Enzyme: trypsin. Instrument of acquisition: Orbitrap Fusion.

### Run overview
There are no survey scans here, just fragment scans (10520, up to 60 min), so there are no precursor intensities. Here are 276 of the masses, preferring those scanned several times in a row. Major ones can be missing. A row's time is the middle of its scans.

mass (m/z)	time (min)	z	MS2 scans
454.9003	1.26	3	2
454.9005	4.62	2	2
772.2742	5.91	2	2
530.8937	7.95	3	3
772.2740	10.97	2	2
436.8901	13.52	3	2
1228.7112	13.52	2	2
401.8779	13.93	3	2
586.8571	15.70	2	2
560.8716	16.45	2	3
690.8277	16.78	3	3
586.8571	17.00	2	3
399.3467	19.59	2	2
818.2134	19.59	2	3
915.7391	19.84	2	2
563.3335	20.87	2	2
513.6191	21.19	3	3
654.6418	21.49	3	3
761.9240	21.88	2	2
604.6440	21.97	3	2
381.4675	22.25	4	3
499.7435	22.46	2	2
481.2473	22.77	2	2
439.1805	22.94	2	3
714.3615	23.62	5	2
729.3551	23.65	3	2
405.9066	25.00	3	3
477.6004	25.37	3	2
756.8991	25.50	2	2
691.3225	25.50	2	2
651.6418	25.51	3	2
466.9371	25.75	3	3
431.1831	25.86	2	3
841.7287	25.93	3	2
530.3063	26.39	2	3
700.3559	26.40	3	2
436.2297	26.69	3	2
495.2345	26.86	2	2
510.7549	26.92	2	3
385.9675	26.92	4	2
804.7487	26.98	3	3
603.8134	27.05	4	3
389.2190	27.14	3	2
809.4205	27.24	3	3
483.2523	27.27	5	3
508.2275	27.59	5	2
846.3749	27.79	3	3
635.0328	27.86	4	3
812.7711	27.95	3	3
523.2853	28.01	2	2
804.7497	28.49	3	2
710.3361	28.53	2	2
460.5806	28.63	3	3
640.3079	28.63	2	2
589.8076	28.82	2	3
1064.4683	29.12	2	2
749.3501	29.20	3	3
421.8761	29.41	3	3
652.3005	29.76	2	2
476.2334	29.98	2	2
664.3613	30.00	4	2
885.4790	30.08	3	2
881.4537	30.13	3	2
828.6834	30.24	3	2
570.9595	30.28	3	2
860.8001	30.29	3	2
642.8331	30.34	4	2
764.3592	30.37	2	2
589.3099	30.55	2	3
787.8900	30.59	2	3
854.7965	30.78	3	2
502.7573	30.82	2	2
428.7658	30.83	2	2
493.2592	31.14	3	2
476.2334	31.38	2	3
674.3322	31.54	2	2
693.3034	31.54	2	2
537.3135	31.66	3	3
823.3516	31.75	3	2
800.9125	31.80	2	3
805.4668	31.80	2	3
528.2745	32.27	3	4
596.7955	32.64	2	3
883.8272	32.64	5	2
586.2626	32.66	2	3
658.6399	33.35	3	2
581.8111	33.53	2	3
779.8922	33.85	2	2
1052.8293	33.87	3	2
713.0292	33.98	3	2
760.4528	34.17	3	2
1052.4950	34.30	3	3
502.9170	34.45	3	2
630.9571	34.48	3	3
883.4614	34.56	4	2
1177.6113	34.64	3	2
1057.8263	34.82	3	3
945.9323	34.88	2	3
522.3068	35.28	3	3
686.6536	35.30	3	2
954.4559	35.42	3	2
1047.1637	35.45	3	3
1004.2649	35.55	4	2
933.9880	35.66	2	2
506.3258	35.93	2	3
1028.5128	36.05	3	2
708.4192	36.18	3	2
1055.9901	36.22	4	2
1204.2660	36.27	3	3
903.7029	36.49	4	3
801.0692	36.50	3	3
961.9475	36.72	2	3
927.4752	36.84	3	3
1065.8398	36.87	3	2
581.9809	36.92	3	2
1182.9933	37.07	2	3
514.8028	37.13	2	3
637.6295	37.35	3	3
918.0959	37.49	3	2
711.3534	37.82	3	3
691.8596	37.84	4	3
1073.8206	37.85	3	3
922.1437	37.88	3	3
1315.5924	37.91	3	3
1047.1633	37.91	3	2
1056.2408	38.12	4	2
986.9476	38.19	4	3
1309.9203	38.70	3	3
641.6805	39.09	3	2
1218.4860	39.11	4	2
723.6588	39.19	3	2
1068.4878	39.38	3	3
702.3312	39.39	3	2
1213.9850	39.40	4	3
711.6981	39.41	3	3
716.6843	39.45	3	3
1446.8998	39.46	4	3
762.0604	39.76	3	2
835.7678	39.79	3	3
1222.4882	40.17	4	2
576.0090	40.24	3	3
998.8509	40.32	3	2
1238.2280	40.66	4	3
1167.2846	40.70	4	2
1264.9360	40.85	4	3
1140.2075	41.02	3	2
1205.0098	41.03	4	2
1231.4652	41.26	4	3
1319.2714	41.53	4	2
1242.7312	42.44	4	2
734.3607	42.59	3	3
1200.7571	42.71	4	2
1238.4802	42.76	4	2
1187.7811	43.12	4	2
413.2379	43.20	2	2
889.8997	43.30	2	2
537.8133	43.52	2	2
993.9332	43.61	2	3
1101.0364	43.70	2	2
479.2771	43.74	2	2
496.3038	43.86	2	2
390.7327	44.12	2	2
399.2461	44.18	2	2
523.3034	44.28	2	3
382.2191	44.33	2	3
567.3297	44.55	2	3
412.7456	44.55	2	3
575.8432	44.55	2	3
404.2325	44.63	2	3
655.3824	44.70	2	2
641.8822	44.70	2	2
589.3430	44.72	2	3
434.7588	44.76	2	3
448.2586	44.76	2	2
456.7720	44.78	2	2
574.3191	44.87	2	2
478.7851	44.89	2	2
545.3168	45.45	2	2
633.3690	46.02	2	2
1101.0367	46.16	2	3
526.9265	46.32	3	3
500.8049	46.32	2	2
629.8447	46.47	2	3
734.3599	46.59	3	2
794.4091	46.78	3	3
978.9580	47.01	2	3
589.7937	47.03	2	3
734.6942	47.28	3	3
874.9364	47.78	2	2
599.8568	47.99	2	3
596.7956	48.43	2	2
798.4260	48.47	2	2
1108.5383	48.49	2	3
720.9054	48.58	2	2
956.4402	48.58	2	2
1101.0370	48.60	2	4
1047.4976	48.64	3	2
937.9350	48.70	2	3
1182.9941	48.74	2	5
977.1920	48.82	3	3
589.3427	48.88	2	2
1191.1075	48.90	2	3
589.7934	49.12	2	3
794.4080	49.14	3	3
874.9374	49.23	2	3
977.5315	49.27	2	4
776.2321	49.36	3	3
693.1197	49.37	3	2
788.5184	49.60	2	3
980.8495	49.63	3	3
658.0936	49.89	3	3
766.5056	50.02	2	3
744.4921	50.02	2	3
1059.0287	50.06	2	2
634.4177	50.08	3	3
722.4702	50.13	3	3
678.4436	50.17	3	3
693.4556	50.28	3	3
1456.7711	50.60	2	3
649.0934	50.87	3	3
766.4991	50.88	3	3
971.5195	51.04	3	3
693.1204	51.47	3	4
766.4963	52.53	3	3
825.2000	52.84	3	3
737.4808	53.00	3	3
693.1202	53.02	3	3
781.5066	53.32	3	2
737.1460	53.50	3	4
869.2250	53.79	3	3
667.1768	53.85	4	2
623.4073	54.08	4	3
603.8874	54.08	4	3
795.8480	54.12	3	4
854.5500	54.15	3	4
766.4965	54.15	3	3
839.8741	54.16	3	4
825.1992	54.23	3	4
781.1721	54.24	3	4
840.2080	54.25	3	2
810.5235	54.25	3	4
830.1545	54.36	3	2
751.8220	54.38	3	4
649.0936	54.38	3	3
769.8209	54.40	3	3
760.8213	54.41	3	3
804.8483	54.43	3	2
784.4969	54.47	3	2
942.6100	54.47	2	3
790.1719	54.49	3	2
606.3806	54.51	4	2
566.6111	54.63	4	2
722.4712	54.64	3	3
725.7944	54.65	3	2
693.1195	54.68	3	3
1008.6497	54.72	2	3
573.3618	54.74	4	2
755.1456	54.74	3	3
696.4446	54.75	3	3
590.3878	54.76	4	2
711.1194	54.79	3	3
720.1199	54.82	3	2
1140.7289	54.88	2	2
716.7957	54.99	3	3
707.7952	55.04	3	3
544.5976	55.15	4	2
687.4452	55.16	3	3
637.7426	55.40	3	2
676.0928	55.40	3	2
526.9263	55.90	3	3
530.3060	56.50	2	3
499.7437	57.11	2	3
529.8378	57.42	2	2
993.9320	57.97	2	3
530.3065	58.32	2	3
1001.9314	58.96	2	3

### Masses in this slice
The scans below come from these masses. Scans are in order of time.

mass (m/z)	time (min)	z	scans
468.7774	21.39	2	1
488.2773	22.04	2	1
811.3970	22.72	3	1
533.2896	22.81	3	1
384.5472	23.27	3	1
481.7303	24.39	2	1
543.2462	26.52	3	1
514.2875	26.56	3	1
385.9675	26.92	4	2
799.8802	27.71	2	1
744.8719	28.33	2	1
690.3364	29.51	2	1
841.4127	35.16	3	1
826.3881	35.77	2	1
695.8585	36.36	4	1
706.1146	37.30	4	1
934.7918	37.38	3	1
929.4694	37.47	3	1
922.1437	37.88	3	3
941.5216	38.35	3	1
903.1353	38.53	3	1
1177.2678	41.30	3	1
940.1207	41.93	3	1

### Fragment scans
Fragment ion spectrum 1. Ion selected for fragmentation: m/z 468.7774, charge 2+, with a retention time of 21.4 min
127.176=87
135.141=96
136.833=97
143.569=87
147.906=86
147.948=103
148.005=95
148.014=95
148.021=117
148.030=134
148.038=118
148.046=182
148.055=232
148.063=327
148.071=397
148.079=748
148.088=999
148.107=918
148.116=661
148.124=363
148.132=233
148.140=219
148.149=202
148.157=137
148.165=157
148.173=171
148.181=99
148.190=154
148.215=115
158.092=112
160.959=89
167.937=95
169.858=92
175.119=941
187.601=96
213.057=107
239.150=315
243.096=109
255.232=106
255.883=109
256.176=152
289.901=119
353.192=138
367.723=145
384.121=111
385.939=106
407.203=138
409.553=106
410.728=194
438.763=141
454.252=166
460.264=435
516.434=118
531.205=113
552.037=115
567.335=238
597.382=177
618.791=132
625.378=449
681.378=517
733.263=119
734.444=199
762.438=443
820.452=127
Ranked matches:
- VRNLAAHR (near certain)
Labelled peaks:
y1-17	158.092
y1	175.119
b2-17	239.150
b2	256.176
b3-17	353.192
y7-17^2	410.728
y4	454.252
precursor-17^2	460.264
y5	567.335
a6	597.382
b6	625.378
y6	681.378
a7	734.444
b7	762.438
y7-17	820.452

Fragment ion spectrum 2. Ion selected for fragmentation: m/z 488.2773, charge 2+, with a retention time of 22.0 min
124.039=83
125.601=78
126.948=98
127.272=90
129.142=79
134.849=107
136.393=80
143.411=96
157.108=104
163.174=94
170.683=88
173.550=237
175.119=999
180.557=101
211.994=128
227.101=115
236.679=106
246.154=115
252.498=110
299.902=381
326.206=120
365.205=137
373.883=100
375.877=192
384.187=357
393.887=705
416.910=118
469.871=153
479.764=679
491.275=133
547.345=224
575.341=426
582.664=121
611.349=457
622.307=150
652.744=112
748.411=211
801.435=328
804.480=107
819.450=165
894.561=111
Ranked matches:
- RAHPLPER (near certain)
Labelled peaks:
y1-18	157.108
y1	175.119
internal-PE	227.101
b3	365.205
y3-17	384.187
precursor-17^2	479.764
a5	547.345
b5	575.341
y5	611.349
y6	748.411
b7	801.435
y7	819.450

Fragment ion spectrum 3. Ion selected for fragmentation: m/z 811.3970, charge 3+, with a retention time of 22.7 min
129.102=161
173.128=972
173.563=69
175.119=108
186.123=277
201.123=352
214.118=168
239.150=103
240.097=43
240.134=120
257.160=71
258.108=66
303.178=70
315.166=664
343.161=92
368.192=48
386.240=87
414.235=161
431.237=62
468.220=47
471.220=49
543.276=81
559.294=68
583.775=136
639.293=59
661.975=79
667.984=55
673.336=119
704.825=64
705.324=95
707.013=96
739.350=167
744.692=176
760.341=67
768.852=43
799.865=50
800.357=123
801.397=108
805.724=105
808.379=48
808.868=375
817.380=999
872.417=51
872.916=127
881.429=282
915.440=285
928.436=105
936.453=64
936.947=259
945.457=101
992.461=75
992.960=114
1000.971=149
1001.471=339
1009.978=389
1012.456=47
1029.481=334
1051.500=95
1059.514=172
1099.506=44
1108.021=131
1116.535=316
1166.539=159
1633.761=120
Ranked matches: unidentified

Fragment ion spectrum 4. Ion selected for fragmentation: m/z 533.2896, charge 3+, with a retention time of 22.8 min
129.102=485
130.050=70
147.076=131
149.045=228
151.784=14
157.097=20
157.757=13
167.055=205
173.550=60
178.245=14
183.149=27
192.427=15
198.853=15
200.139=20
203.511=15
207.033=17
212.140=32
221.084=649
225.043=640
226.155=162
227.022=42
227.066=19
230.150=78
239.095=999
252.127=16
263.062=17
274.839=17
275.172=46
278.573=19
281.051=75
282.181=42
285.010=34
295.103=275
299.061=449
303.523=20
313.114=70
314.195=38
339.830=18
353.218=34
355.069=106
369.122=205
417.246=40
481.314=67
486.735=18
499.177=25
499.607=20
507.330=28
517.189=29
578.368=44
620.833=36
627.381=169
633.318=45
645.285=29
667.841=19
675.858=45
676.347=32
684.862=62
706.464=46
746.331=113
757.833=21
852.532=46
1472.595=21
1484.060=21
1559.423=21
Ranked matches:
- TKQDSGEPKPLAAKQ (very likely)
Labelled peaks:
y1-17	130.050
y1	147.076
b2-18	212.140
b2	230.150
y2	275.172
y6^2	314.195
y4	417.246
y14^3	499.607
y12^2	620.833
y6	627.381
y13-18^2	675.858
y13-17^2	676.347
y13^2	684.862
b7	746.331
y8	852.532

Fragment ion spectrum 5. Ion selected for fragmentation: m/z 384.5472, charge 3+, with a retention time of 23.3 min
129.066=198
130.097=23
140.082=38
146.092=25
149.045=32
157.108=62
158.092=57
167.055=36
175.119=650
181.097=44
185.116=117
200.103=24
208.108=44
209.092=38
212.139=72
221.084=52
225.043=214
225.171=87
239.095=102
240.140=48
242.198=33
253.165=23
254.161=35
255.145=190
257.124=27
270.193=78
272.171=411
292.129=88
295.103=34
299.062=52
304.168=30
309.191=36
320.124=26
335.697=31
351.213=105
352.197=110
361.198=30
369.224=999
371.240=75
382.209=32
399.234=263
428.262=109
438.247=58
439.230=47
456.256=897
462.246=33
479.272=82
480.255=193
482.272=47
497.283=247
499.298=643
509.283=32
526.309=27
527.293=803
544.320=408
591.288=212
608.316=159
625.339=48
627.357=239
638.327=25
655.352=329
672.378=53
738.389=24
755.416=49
Ranked matches:
- RLEGAQQPPR (near certain)
Labelled peaks:
internal-GA	129.066
y1-18	157.108
y1-17	158.092
y1	175.119
y3^2	185.116
internal-AQ	200.103
a2	242.198
b2-17	253.165
y2-18	254.161
y2-17	255.145
internal-QQ	257.124
b2	270.193
y2	272.171
y3-18	351.213
y3-17	352.197
y3	369.224
a3	371.240
b3-17	382.209
b3	399.234
a4	428.262
b4-18	438.247
b4-17	439.230
b4	456.256
y4-18	479.272
y4-17	480.255
y4	497.283
a5	499.298
b5-18	509.283
b5	527.293
y5-17	608.316
y5	625.339
a6	627.357
b6-17	638.327
b6	655.352

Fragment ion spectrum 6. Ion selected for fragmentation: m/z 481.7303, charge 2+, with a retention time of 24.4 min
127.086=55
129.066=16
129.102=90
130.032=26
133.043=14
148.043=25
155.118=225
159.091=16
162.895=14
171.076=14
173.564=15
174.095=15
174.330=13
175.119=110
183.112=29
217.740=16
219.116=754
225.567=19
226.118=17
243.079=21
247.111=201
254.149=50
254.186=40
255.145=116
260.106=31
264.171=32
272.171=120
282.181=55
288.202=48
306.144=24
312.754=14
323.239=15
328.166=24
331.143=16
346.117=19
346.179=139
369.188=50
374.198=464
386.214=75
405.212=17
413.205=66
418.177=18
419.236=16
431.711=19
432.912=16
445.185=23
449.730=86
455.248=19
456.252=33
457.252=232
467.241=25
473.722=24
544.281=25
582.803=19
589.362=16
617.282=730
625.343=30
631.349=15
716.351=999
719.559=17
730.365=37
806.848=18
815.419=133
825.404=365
Ranked matches:
- M(ox)VVC(cam)ANPR (near certain)
Labelled peaks:
immonium C(cam)	133.043
y1	175.119
b2-64	183.112
a2	219.116
b2	247.111
y2-17	255.145
internal-VC(cam)	260.106
y2	272.171
b3-64	282.181
b3-18	328.166
internal-VC(cam)A	331.143
internal-C(cam)AN	346.117
b3	346.179
y3-17	369.188
y3	386.214
internal-VC(cam)AN	445.185
precursor-64^2	449.730
y4	457.252
y5	617.282
y6	716.351
y7	815.419

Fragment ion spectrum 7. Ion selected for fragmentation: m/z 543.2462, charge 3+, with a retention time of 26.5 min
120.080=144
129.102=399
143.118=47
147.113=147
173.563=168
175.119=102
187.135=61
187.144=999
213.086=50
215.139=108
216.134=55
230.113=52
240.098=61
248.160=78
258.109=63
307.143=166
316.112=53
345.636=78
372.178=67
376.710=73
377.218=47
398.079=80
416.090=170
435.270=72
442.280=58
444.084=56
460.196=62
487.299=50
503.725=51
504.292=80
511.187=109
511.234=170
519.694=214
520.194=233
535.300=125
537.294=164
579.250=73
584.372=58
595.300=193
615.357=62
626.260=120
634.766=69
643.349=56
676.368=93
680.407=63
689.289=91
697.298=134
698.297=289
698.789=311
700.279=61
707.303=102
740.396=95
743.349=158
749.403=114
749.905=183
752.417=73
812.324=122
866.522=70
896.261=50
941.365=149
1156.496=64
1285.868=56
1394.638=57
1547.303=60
Ranked matches:
- TLQESKEDADGFC(cam)K (near certain)
Labelled peaks:
immonium F	120.080
y1-18	129.102
y1	147.113
a2	187.144
b2	215.139
internal-SK	216.134
internal-QE-28	230.113
internal-QE-18	240.098
internal-QE	258.109
y2	307.143
internal-EDA	316.112
y4	511.234
b11-17^2	579.250
y5	626.260
y6	697.298
y12-18^2	698.297
y12-17^2	698.789
y12^2	707.303
y7	812.324
y8	941.365
y10	1156.496

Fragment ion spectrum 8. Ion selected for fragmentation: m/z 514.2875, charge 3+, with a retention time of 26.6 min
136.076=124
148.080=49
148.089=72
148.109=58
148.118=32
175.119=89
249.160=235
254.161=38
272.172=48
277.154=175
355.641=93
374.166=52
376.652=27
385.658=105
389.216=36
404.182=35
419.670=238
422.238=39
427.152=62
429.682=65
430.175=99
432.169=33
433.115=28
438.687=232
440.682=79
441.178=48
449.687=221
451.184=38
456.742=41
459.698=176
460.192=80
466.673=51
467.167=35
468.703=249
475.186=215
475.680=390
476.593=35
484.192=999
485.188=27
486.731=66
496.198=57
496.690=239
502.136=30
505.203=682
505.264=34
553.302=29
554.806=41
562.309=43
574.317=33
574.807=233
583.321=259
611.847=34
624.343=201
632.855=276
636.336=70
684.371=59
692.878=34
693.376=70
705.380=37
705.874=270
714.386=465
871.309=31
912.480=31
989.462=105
Ranked matches:
- IYVPRPSYHRPR (near certain)
Labelled peaks:
immonium Y	136.076
y1	175.119
a2	249.160
y2-18	254.161
y2	272.172
b2	277.154
y9^3	389.216
y10^3	422.238
y7^2	456.742
y11^3	476.593
y9-18^2	574.317
y9-17^2	574.807
y9^2	583.321
y10-17^2	624.343
y10^2	632.855
y11-18^2	705.380
y11-17^2	705.874
y11^2	714.386
y7	912.480

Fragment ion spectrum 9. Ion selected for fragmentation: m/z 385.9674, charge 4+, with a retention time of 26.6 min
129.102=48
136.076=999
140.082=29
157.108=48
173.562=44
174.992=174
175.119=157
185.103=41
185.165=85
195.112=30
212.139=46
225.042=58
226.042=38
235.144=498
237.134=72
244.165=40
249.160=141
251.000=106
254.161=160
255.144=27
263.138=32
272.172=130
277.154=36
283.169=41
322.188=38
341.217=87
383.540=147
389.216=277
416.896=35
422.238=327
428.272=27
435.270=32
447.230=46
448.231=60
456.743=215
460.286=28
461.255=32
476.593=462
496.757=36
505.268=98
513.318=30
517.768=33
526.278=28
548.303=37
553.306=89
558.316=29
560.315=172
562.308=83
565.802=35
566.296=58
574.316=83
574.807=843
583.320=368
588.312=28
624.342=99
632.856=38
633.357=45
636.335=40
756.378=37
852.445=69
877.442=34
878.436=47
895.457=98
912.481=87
The same neutral mass as scan 8, at another charge and at about the same time. Recurring here: scan 8's y2, y7, y7^2, y9^2, y9^3, y10^2, y10^3 and y11^3.
Ranked matches:
- IYVPRPSYHRPR (near certain)
Labelled peaks:
immonium Y	136.076
y1-18	157.108
y1	175.119
internal-YV-28	235.144
a2	249.160
y2-18	254.161
y2-17	255.144
internal-YV	263.138
y2	272.172
b2	277.154
y4^2	283.169
y9^3	389.216
y10^3	422.238
y3	428.272
y7-17^2	448.231
y7^2	456.743
y11^3	476.593
y8-17^2	526.278
y4-17	548.303
y9-18^2	574.316
y9-17^2	574.807
y9^2	583.320
y10-17^2	624.342
y10^2	632.856
y10^2 13C	633.357
y7-17	895.457
y7	912.481

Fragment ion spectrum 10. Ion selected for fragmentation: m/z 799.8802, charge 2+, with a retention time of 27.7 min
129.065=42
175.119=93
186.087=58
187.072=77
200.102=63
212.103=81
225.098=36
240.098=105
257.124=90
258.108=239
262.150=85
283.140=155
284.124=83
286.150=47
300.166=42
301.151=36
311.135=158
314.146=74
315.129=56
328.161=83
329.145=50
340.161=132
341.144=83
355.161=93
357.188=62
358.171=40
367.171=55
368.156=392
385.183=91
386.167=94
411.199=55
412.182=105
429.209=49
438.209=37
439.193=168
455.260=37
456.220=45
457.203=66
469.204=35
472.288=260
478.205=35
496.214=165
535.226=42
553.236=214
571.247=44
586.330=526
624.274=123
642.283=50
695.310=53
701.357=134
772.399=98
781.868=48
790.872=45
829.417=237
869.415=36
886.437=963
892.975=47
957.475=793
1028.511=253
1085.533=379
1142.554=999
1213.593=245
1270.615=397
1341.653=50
Ranked matches: unidentified

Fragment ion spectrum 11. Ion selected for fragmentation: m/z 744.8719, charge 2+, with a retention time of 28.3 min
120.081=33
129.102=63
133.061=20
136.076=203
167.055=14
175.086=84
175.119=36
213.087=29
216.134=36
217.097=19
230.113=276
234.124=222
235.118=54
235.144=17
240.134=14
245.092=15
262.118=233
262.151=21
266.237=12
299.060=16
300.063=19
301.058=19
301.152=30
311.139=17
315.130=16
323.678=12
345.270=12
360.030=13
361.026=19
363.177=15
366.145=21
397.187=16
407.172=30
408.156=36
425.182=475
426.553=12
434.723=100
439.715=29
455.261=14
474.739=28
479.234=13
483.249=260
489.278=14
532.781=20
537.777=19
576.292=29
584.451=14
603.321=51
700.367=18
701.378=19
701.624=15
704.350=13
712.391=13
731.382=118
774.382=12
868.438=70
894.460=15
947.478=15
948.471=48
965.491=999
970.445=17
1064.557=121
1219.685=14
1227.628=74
Ranked matches:
- NFYVPHQNVQSR (near certain)
Labelled peaks:
immonium F	120.081
immonium Y	136.076
y1	175.119
a2	234.124
internal-PH	235.118
b2-17	245.092
b2	262.118
y2	262.151
internal-FY	311.139
internal-PHQ	363.177
a3	397.187
b3-18	407.172
b3-17	408.156
b3	425.182
y7^2	434.723
y8-17^2	474.739
internal-HQNV	479.234
y8^2	483.249
y4	489.278
y9^2	532.781
internal-PHQNV	576.292
y5	603.321
internal-PHQNVQ	704.350
y6	731.382
y7	868.438
y8-18	947.478
y8-17	948.471
y8	965.491
y9	1064.557
y10	1227.628

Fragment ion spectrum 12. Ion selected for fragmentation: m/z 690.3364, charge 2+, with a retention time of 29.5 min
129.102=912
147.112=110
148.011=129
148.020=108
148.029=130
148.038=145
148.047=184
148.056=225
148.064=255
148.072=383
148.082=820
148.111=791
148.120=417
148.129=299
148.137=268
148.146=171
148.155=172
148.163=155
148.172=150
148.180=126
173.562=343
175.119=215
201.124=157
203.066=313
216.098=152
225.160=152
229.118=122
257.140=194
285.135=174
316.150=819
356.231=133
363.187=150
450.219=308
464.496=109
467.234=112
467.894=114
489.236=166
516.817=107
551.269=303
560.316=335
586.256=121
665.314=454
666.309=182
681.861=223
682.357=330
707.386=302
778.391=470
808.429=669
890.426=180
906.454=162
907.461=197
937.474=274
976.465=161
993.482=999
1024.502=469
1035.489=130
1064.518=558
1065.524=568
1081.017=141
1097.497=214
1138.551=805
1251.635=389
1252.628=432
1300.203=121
Ranked matches:
- SDLASQLNTSSEK (near certain)
Labelled peaks:
y1-18	129.102
y1	147.112
b2	203.066
b3	316.150
y3	363.187
y4	450.219
y5	551.269
y6	665.314
y7	778.391
y8	906.454
y9-17	976.465
y9	993.482
y10	1064.518
y10 13C	1065.524

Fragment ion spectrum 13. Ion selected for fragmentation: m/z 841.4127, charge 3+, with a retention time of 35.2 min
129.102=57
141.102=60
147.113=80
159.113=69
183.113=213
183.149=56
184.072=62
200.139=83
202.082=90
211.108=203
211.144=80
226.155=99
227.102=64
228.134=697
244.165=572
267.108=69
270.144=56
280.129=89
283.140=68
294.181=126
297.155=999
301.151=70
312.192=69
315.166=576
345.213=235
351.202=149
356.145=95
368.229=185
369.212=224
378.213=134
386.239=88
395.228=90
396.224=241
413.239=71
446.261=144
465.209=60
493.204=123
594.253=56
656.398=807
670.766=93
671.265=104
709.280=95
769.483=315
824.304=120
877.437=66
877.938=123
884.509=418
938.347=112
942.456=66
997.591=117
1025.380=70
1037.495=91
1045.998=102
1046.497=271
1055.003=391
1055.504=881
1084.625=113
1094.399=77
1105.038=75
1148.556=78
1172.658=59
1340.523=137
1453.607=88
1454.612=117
Ranked matches:
- LNSVPEEHTDDNSSIDLPLTTPK (near certain)
Labelled peaks:
y1-18	129.102
y1	147.113
internal-LP-28	183.149
internal-NS-18	184.072
a2	200.139
internal-NS	202.082
b2-17	211.108
internal-LP	211.144
y2-18	226.155
internal-PE	227.102
b2	228.134
y2	244.165
internal-EH	267.108
internal-NSV-18	283.140
internal-PLT-18	294.181
b3-18	297.155
internal-NSV	301.151
internal-PLT	312.192
b3	315.166
y3	345.213
internal-PEE	356.145
b4-18	396.224
internal-PLTT	413.239
y4	446.261
internal-PEEH	493.204
internal-PEEHT	594.253
y6	656.398
internal-PEEHTD	709.280
y7	769.483
y16^2	877.437
y16^2 13C	877.938
y8	884.509
y9	997.591
y19-18^2	1045.998
y19-17^2	1046.497
y19^2	1055.003
y19^2 13C	1055.504
y10	1084.625

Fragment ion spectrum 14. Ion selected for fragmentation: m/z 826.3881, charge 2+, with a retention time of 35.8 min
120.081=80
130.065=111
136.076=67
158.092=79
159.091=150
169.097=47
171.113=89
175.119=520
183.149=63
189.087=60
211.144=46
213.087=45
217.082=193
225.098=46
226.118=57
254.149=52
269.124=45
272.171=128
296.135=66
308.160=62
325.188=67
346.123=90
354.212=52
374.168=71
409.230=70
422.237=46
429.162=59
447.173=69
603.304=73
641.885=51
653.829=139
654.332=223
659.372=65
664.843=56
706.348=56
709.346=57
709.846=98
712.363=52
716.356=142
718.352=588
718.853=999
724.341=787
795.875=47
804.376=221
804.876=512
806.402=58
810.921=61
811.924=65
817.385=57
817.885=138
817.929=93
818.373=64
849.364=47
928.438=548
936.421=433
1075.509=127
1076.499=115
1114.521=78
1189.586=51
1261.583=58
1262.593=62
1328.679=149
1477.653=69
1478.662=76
Ranked matches:
- TDETLRPDWFSER (near certain)
Labelled peaks:
immonium F	120.081
y1-17	158.092
immonium W	159.091
y1	175.119
a2	189.087
internal-PD	213.087
b2	217.082
b3	346.123
y3-17	374.168
b4-18	429.162
b4	447.173
y9^2	603.304
y10^2	653.829
y11-18^2	709.346
y11-18^2 13C	709.846
b6	716.356
y11^2	718.352
y11^2 13C	718.853
y5	724.341
precursor-18^2	817.385
b8	928.438
y7	936.421
b9	1114.521
b10	1261.583
b10 13C	1262.593
b12	1477.653
b12 13C	1478.662
Probably mixed in: QPVPGVLLMDYHQR, charge 2, m/z 826.93; its peaks: b2 226.118, b3 325.188, b4 422.237, y6 849.364, y11 1328.679

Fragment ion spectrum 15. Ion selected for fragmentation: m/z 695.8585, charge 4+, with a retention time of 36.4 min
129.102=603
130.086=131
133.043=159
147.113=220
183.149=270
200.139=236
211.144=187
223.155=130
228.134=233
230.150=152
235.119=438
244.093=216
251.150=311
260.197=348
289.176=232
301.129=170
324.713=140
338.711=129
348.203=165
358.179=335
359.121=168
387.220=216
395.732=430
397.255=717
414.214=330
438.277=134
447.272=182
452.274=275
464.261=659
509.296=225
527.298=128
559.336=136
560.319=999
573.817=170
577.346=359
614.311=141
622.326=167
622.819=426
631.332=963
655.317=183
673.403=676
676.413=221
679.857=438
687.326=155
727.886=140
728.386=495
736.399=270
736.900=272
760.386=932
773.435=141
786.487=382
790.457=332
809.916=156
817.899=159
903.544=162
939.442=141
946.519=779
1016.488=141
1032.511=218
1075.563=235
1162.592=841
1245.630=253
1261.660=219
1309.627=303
Ranked matches:
- KTPHLVNLNEDPLM(ox)SEC(cam)LLYHIK (near certain)
Labelled peaks:
y1-18	129.102
y1-17	130.086
immonium C(cam)	133.043
y1	147.113
internal-PL-28	183.149
internal-NL-28	200.139
internal-PL	211.144
internal-HL-28	223.155
internal-NL	228.134
b2	230.150
internal-PH	235.119
internal-NE	244.093
internal-HL	251.150
y2	260.197
b5^2	289.176
internal-YH	301.129
b6^2	338.711
internal-PHL	348.203
internal-PLM(ox)	358.179
internal-NED	359.121
b7-17^2	387.220
b7^2	395.732
y3	397.255
internal-LYH	414.214
internal-PHLV	447.272
b8^2	452.274
b4	464.261
b9^2	509.296
internal-LLYH	527.298
b5-18	559.336
y4	560.319
b10^2	573.817
b5	577.346
y20^4	614.311
b11-18^2	622.326
b11-17^2	622.819
b11^2	631.332
y10^2	655.317
y5	673.403
b6	676.413
b12^2	679.857
b13-17^2	727.886
y12-64^2	728.386
b13^2	736.399
b13^2 13C	736.900
y12^2	760.386
b7-17	773.435
y6	786.487
b7	790.457
b14^2	809.916
y13^2	817.899
b8	903.544
y15^2	939.442
y7	946.519
y8	1075.563
y9	1162.592
y10-64	1245.630
b11	1261.660
y10	1309.627

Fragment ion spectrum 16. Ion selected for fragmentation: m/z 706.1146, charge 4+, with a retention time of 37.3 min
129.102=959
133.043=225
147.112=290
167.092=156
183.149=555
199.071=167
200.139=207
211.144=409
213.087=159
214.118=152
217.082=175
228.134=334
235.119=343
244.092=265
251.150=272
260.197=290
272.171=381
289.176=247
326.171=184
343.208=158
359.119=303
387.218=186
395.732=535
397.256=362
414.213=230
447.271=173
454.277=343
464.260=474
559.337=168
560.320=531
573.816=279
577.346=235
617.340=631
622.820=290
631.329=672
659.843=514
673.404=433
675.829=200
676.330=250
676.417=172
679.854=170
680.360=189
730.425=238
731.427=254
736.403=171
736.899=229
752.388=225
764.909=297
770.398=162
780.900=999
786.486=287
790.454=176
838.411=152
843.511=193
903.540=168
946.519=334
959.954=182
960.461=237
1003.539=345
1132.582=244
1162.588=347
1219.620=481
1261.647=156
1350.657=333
Ranked matches: no reliable match

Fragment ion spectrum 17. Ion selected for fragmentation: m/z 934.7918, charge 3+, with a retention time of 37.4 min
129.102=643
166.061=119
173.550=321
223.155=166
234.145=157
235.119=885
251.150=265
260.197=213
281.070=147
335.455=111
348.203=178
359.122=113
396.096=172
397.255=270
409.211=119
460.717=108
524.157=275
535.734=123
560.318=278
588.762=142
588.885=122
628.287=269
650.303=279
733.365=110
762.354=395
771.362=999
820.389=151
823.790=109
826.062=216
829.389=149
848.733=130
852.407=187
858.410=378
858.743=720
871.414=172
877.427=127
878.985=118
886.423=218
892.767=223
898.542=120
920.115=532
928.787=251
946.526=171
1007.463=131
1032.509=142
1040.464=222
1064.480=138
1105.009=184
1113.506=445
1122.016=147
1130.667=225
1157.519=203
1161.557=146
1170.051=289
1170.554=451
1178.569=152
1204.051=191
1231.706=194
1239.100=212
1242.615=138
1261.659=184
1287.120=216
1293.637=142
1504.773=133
Ranked matches:
- KTPHLVNLNEDPLMSEC(cam)LLYHIK plus a calcium ion in place of two protons (+37.947 Da), site not determined (toss-up)
Labelled peaks:
y1-18	129.102
y2	260.197
internal-PHL	348.203
internal-NED	359.122
y3	397.255
y4	560.318
y12-18^2	762.354
y12^2	771.362
y20^3	826.062
y21^3	858.410
y21^3 13C	858.743
precursor-18^3	928.787
y7	946.526
y18-17^2	1105.009
y8	1113.506
b19^2	1122.016
y19-17^2	1161.557
y19^2	1170.051
y19^2 13C	1170.554
b11	1261.659
y21^2	1287.120

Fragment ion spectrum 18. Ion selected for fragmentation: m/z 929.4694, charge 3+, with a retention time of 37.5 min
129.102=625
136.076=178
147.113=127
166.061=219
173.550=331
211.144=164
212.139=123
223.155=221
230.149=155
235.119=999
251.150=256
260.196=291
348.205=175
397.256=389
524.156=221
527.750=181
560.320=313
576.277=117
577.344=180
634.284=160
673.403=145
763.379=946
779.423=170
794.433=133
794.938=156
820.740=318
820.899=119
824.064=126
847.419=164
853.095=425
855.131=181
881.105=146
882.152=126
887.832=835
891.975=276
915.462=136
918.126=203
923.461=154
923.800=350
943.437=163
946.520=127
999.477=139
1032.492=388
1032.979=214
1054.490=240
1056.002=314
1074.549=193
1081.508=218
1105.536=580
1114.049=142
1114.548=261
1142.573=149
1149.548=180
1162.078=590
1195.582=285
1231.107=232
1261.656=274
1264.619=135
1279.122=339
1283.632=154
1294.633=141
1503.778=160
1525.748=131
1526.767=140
Relative to scan 15, the neutral mass is about 5.98 Da heavier. Recurring here: scan 15's b5, b11, y1, y2, y3, y4, y5 and y7. Moved by the same mass, divided by the ion's charge: that scan's y12^2 to 763.379, y13^2 to 820.899.
Ranked matches:
- KTPHLVNLNEDPLMSEC(cam)LLYHIK plus a sodium ion in place of a proton (+21.982 Da), site not determined (very likely)
Labelled peaks:
y1-18	129.102
immonium Y	136.076
y1	147.113
b2-18	212.139
b2	230.149
y2	260.196
internal-PHL	348.205
y3	397.256
y4	560.320
b5	577.344
y5	673.403
y12^2	763.379
y20^3	820.740
y13^2	820.899
y21^3	853.095
precursor-18^3	923.461
precursor-17^3	923.800
y7	946.520
y17^2	1056.002
y18^2	1105.536
b19^2	1114.049
b19^2 13C	1114.548
y19^2	1162.078
b20^2	1195.582
b11	1261.656
y21^2	1279.122
y12	1525.748

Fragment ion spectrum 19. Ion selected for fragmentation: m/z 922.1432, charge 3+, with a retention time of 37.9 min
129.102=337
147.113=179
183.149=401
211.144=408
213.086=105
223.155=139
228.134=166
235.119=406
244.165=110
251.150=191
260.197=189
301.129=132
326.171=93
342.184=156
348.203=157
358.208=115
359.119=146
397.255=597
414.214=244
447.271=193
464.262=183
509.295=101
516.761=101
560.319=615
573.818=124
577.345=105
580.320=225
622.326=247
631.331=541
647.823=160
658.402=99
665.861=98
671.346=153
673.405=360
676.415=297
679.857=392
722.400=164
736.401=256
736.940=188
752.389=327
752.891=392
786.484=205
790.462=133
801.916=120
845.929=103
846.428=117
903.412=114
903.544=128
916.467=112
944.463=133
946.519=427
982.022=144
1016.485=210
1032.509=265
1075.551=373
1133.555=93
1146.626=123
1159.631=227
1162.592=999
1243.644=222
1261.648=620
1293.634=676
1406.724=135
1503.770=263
Against scan 15, the neutral mass is about 16.00 Da lighter. The peaks in common include scan 15's y2, y3, y4, y5, y6, y7, y8 and y9. Shifted by that mass, divided by the ion's charge: that scan's b14^2 to 801.916, y10 to 1293.634, y12^2 to 752.389.
Ranked matches:
- KTPHLVNLNEDPLMSEC(cam)LLYHIK (near certain)
Labelled peaks:
y1-18	129.102
y1	147.113
internal-PL-28	183.149
internal-PL	211.144
internal-DP	213.086
internal-HL-28	223.155
internal-NL	228.134
internal-PH	235.119
internal-HL	251.150
y2	260.197
internal-YH	301.129
internal-DPL	326.171
internal-PLM	342.184
internal-PHL	348.203
internal-NED	359.119
y3	397.255
internal-LYH	414.214
internal-PHLV	447.271
b4	464.262
b9^2	509.295
y4	560.319
b10^2	573.818
b5	577.345
b11-18^2	622.326
b11^2	631.331
b6-18	658.402
b12-17^2	671.346
y5	673.405
b6	676.415
b12^2	679.857
b13^2	736.401
y12^2	752.389
y12^2 13C	752.891
y6	786.484
b7	790.462
b14^2	801.916
b8	903.544
precursor-17^3	916.467
y7	946.519
y8	1075.551
b10	1146.626
y9	1162.592
b11-18	1243.644
b11	1261.648
y10	1293.634
y11	1406.724
y12	1503.770

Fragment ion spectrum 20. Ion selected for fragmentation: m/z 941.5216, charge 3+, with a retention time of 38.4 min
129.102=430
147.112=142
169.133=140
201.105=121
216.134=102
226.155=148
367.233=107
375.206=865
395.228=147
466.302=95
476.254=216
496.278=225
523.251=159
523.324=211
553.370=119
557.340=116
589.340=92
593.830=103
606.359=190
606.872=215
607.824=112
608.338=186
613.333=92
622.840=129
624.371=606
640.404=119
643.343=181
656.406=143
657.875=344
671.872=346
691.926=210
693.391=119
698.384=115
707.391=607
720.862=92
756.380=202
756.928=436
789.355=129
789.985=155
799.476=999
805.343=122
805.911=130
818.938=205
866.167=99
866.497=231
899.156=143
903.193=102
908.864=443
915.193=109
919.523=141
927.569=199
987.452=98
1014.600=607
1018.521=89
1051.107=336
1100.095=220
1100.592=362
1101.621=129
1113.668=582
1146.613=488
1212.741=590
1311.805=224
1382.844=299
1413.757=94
Ranked matches:
- KPPSITPPTSAS(ph)PVAVVVSKPILTPMK (likely)
- KPPSITPPTS(ph)ASPVAVVVSKPILTPMK (long shot)
The doubt is over which residue is modified.
Labelled peaks (first sequence):
y1-18	129.102
y1	147.112
internal-SK	216.134
b2	226.155
internal-PVAV	367.233
y3	375.206
internal-PPSI	395.228
internal-PVAVV	466.302
y4	476.254
internal-PPSIT	496.278
b5	523.324
y10^2	557.340
y5	589.340
b6-18	606.359
y11^2	606.872
b6	624.371
y12^2	656.406
b14-98^2	671.872
y13^2	691.926
b15-98^2	707.391
b14^2	720.862
b15^2	756.380
b16-98^2	756.928
y15^2	789.985
y7	799.476
b16^2	805.911
precursor-98^3	908.864
b9	919.523
y8	927.569
y9	1014.600
y21-98^2	1051.107
y21^2	1100.095
y21^2 13C	1100.592
y22-98^2	1101.621
y10	1113.668
b12-98	1146.613
y11	1212.741
y12	1311.805
y13	1382.844

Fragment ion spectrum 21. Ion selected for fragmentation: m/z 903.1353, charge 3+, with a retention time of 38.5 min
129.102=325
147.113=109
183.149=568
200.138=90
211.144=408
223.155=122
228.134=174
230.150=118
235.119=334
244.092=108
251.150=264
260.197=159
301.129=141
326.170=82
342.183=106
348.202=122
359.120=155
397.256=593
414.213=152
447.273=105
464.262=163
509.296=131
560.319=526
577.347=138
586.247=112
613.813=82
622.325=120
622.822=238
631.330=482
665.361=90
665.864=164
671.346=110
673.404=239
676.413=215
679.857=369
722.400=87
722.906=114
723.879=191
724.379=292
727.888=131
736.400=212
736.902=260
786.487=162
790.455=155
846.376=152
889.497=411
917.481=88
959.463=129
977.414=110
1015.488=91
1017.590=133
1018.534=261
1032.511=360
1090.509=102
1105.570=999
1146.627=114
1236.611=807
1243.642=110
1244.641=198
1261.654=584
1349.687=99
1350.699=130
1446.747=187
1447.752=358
Against scan 19, the neutral mass is about 57.02 Da lighter. Shared peaks include that scan's b12^2, b13^2, y1, y2, y3, y4, y5 and y6. Moved by the same mass: that scan's y7 to 889.497, y8 to 1018.534, y9 to 1105.570, y10 to 1236.611, y11 to 1349.687.
Ranked matches:
- KTPHLVNLNEDPLMSECLLYHIK (near certain)
Labelled peaks:
y1-18	129.102
y1	147.113
internal-PL-28	183.149
internal-NL-28	200.138
internal-PL	211.144
internal-HL-28	223.155
internal-NL	228.134
b2	230.150
internal-PH	235.119
internal-NE	244.092
internal-HL	251.150
y2	260.197
internal-YH	301.129
internal-DPL	326.170
internal-PLM	342.183
internal-PHL	348.202
internal-NED	359.120
y3	397.256
internal-LYH	414.213
internal-PHLV	447.273
b4	464.262
b9^2	509.296
y4	560.319
b5	577.347
b11-18^2	622.325
b11-17^2	622.822
b11^2	631.330
b12-17^2	671.346
y5	673.404
b6	676.413
b12^2	679.857
y12^2	723.879
y12^2 13C	724.379
b13-17^2	727.888
b13^2	736.400
b13^2 13C	736.902
y6	786.487
b7	790.455
y7	889.497
b9	1017.590
y8	1018.534
y9	1105.570
b10	1146.627
y10	1236.611
b11-18	1243.642
b11	1261.654
y11	1349.687
y11 13C	1350.699
y12	1446.747

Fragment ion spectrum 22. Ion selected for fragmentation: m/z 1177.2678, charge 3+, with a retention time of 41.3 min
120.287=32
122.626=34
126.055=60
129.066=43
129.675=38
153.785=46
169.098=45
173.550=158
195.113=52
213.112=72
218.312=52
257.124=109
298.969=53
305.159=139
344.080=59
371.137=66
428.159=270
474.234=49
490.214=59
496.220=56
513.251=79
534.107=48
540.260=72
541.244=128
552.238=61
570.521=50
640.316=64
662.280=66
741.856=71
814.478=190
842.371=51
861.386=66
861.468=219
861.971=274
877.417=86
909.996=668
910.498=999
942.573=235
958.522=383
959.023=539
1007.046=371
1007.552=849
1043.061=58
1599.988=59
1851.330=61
Ranked matches:
- QQMGLVSGFGPDTGAAPPPPPVNAWDKPISQTLR (toss-up)
Labelled peaks:
b2	257.124
b3-17	371.137
b4-17	428.159
b5-18	540.260
b5-17	541.244
b6-17	640.316
y7	814.478
y15^2	861.468
y15^2 13C	861.971
y16^2	909.996
y16^2 13C	910.498
y8	942.573
y17^2	958.522
y17^2 13C	959.023
y18^2	1007.046
y18^2 13C	1007.552

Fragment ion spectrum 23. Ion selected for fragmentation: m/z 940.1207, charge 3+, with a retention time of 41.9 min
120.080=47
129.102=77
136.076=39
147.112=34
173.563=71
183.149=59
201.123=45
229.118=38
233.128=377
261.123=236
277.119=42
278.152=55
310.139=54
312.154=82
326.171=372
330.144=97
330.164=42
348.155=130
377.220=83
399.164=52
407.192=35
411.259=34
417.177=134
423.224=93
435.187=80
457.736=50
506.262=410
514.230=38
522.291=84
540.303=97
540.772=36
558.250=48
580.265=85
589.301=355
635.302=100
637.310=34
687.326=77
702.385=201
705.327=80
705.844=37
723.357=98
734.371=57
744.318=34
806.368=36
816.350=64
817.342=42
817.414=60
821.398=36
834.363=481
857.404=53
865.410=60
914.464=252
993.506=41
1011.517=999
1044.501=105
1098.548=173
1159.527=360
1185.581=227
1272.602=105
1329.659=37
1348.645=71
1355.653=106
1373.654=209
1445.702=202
Ranked matches:
- KENGEFEPLDLTPYSSPPDLPDVMK (near certain)
Labelled peaks:
immonium F	120.080
y1-18	129.102
immonium Y	136.076
y1	147.112
internal-LD-28	201.123
internal-LD	229.118
y2-17	261.123
internal-EF	277.119
y2	278.152
internal-PPD	310.139
internal-PDV	312.154
internal-PLD	326.171
internal-PYS-18	330.144
internal-DLT	330.164
internal-PYS	348.155
y3	377.220
internal-PPDL	423.224
internal-PYSS	435.187
y8^2	457.736
y9^2	506.262
internal-PLDLT	540.303
y10-18^2	540.772
b5	558.250
b10^2	580.265
y5	589.301
internal-PPDLPD	635.302
b12^2	687.326
y6	702.385
b6	705.327
y13^2	723.357
a7	806.368
b7-18	816.350
b7-17	817.342
y7	817.414
b7	834.363
y8	914.464
y9-18	993.506
y9	1011.517
b9	1044.501
y10	1098.548
b10	1159.527
y11	1185.581
b11	1272.602
y12	1348.645
b12-18	1355.653
b12	1373.654
y13	1445.702

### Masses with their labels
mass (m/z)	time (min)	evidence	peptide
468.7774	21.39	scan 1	VRNLAAHR
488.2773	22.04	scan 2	RAHPLPER
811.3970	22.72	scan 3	unlabelled
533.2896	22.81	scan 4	TKQDSGEPKPLAAKQ
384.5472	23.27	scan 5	RLEGAQQPPR
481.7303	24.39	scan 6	M(ox)VVC(cam)ANPR
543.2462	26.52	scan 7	TLQESKEDADGFC(cam)K
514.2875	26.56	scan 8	IYVPRPSYHRPR
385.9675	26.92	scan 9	IYVPRPSYHRPR
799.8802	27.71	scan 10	unlabelled
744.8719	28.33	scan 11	NFYVPHQNVQSR
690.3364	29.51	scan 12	SDLASQLNTSSEK
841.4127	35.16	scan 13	LNSVPEEHTDDNSSIDLPLTTPK
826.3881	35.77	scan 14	TDETLRPDWFSER
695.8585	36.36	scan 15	KTPHLVNLNEDPLM(ox)SEC(cam)LLYHIK
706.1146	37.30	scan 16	unlabelled
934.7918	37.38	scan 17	KTPHLVNLNEDPLMSEC(cam)LLYHIK, carrying a calcium ion in place of two protons (+37.947 Da) at an undetermined site (only a guess)
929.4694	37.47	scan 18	KTPHLVNLNEDPLMSEC(cam)LLYHIK and a sodium ion in place of a proton (+21.982 Da), position not fixed by the fragments
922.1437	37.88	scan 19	KTPHLVNLNEDPLMSEC(cam)LLYHIK
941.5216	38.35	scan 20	KPPSITPPTSAS(ph)PVAVVVSKPILTPMK (site uncertain)
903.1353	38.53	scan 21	KTPHLVNLNEDPLMSECLLYHIK
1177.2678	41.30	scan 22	QQMGLVSGFGPDTGAAPPPPPVNAWDKPISQTLR (uncertain)
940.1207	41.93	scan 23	KENGEFEPLDLTPYSSPPDLPDVMK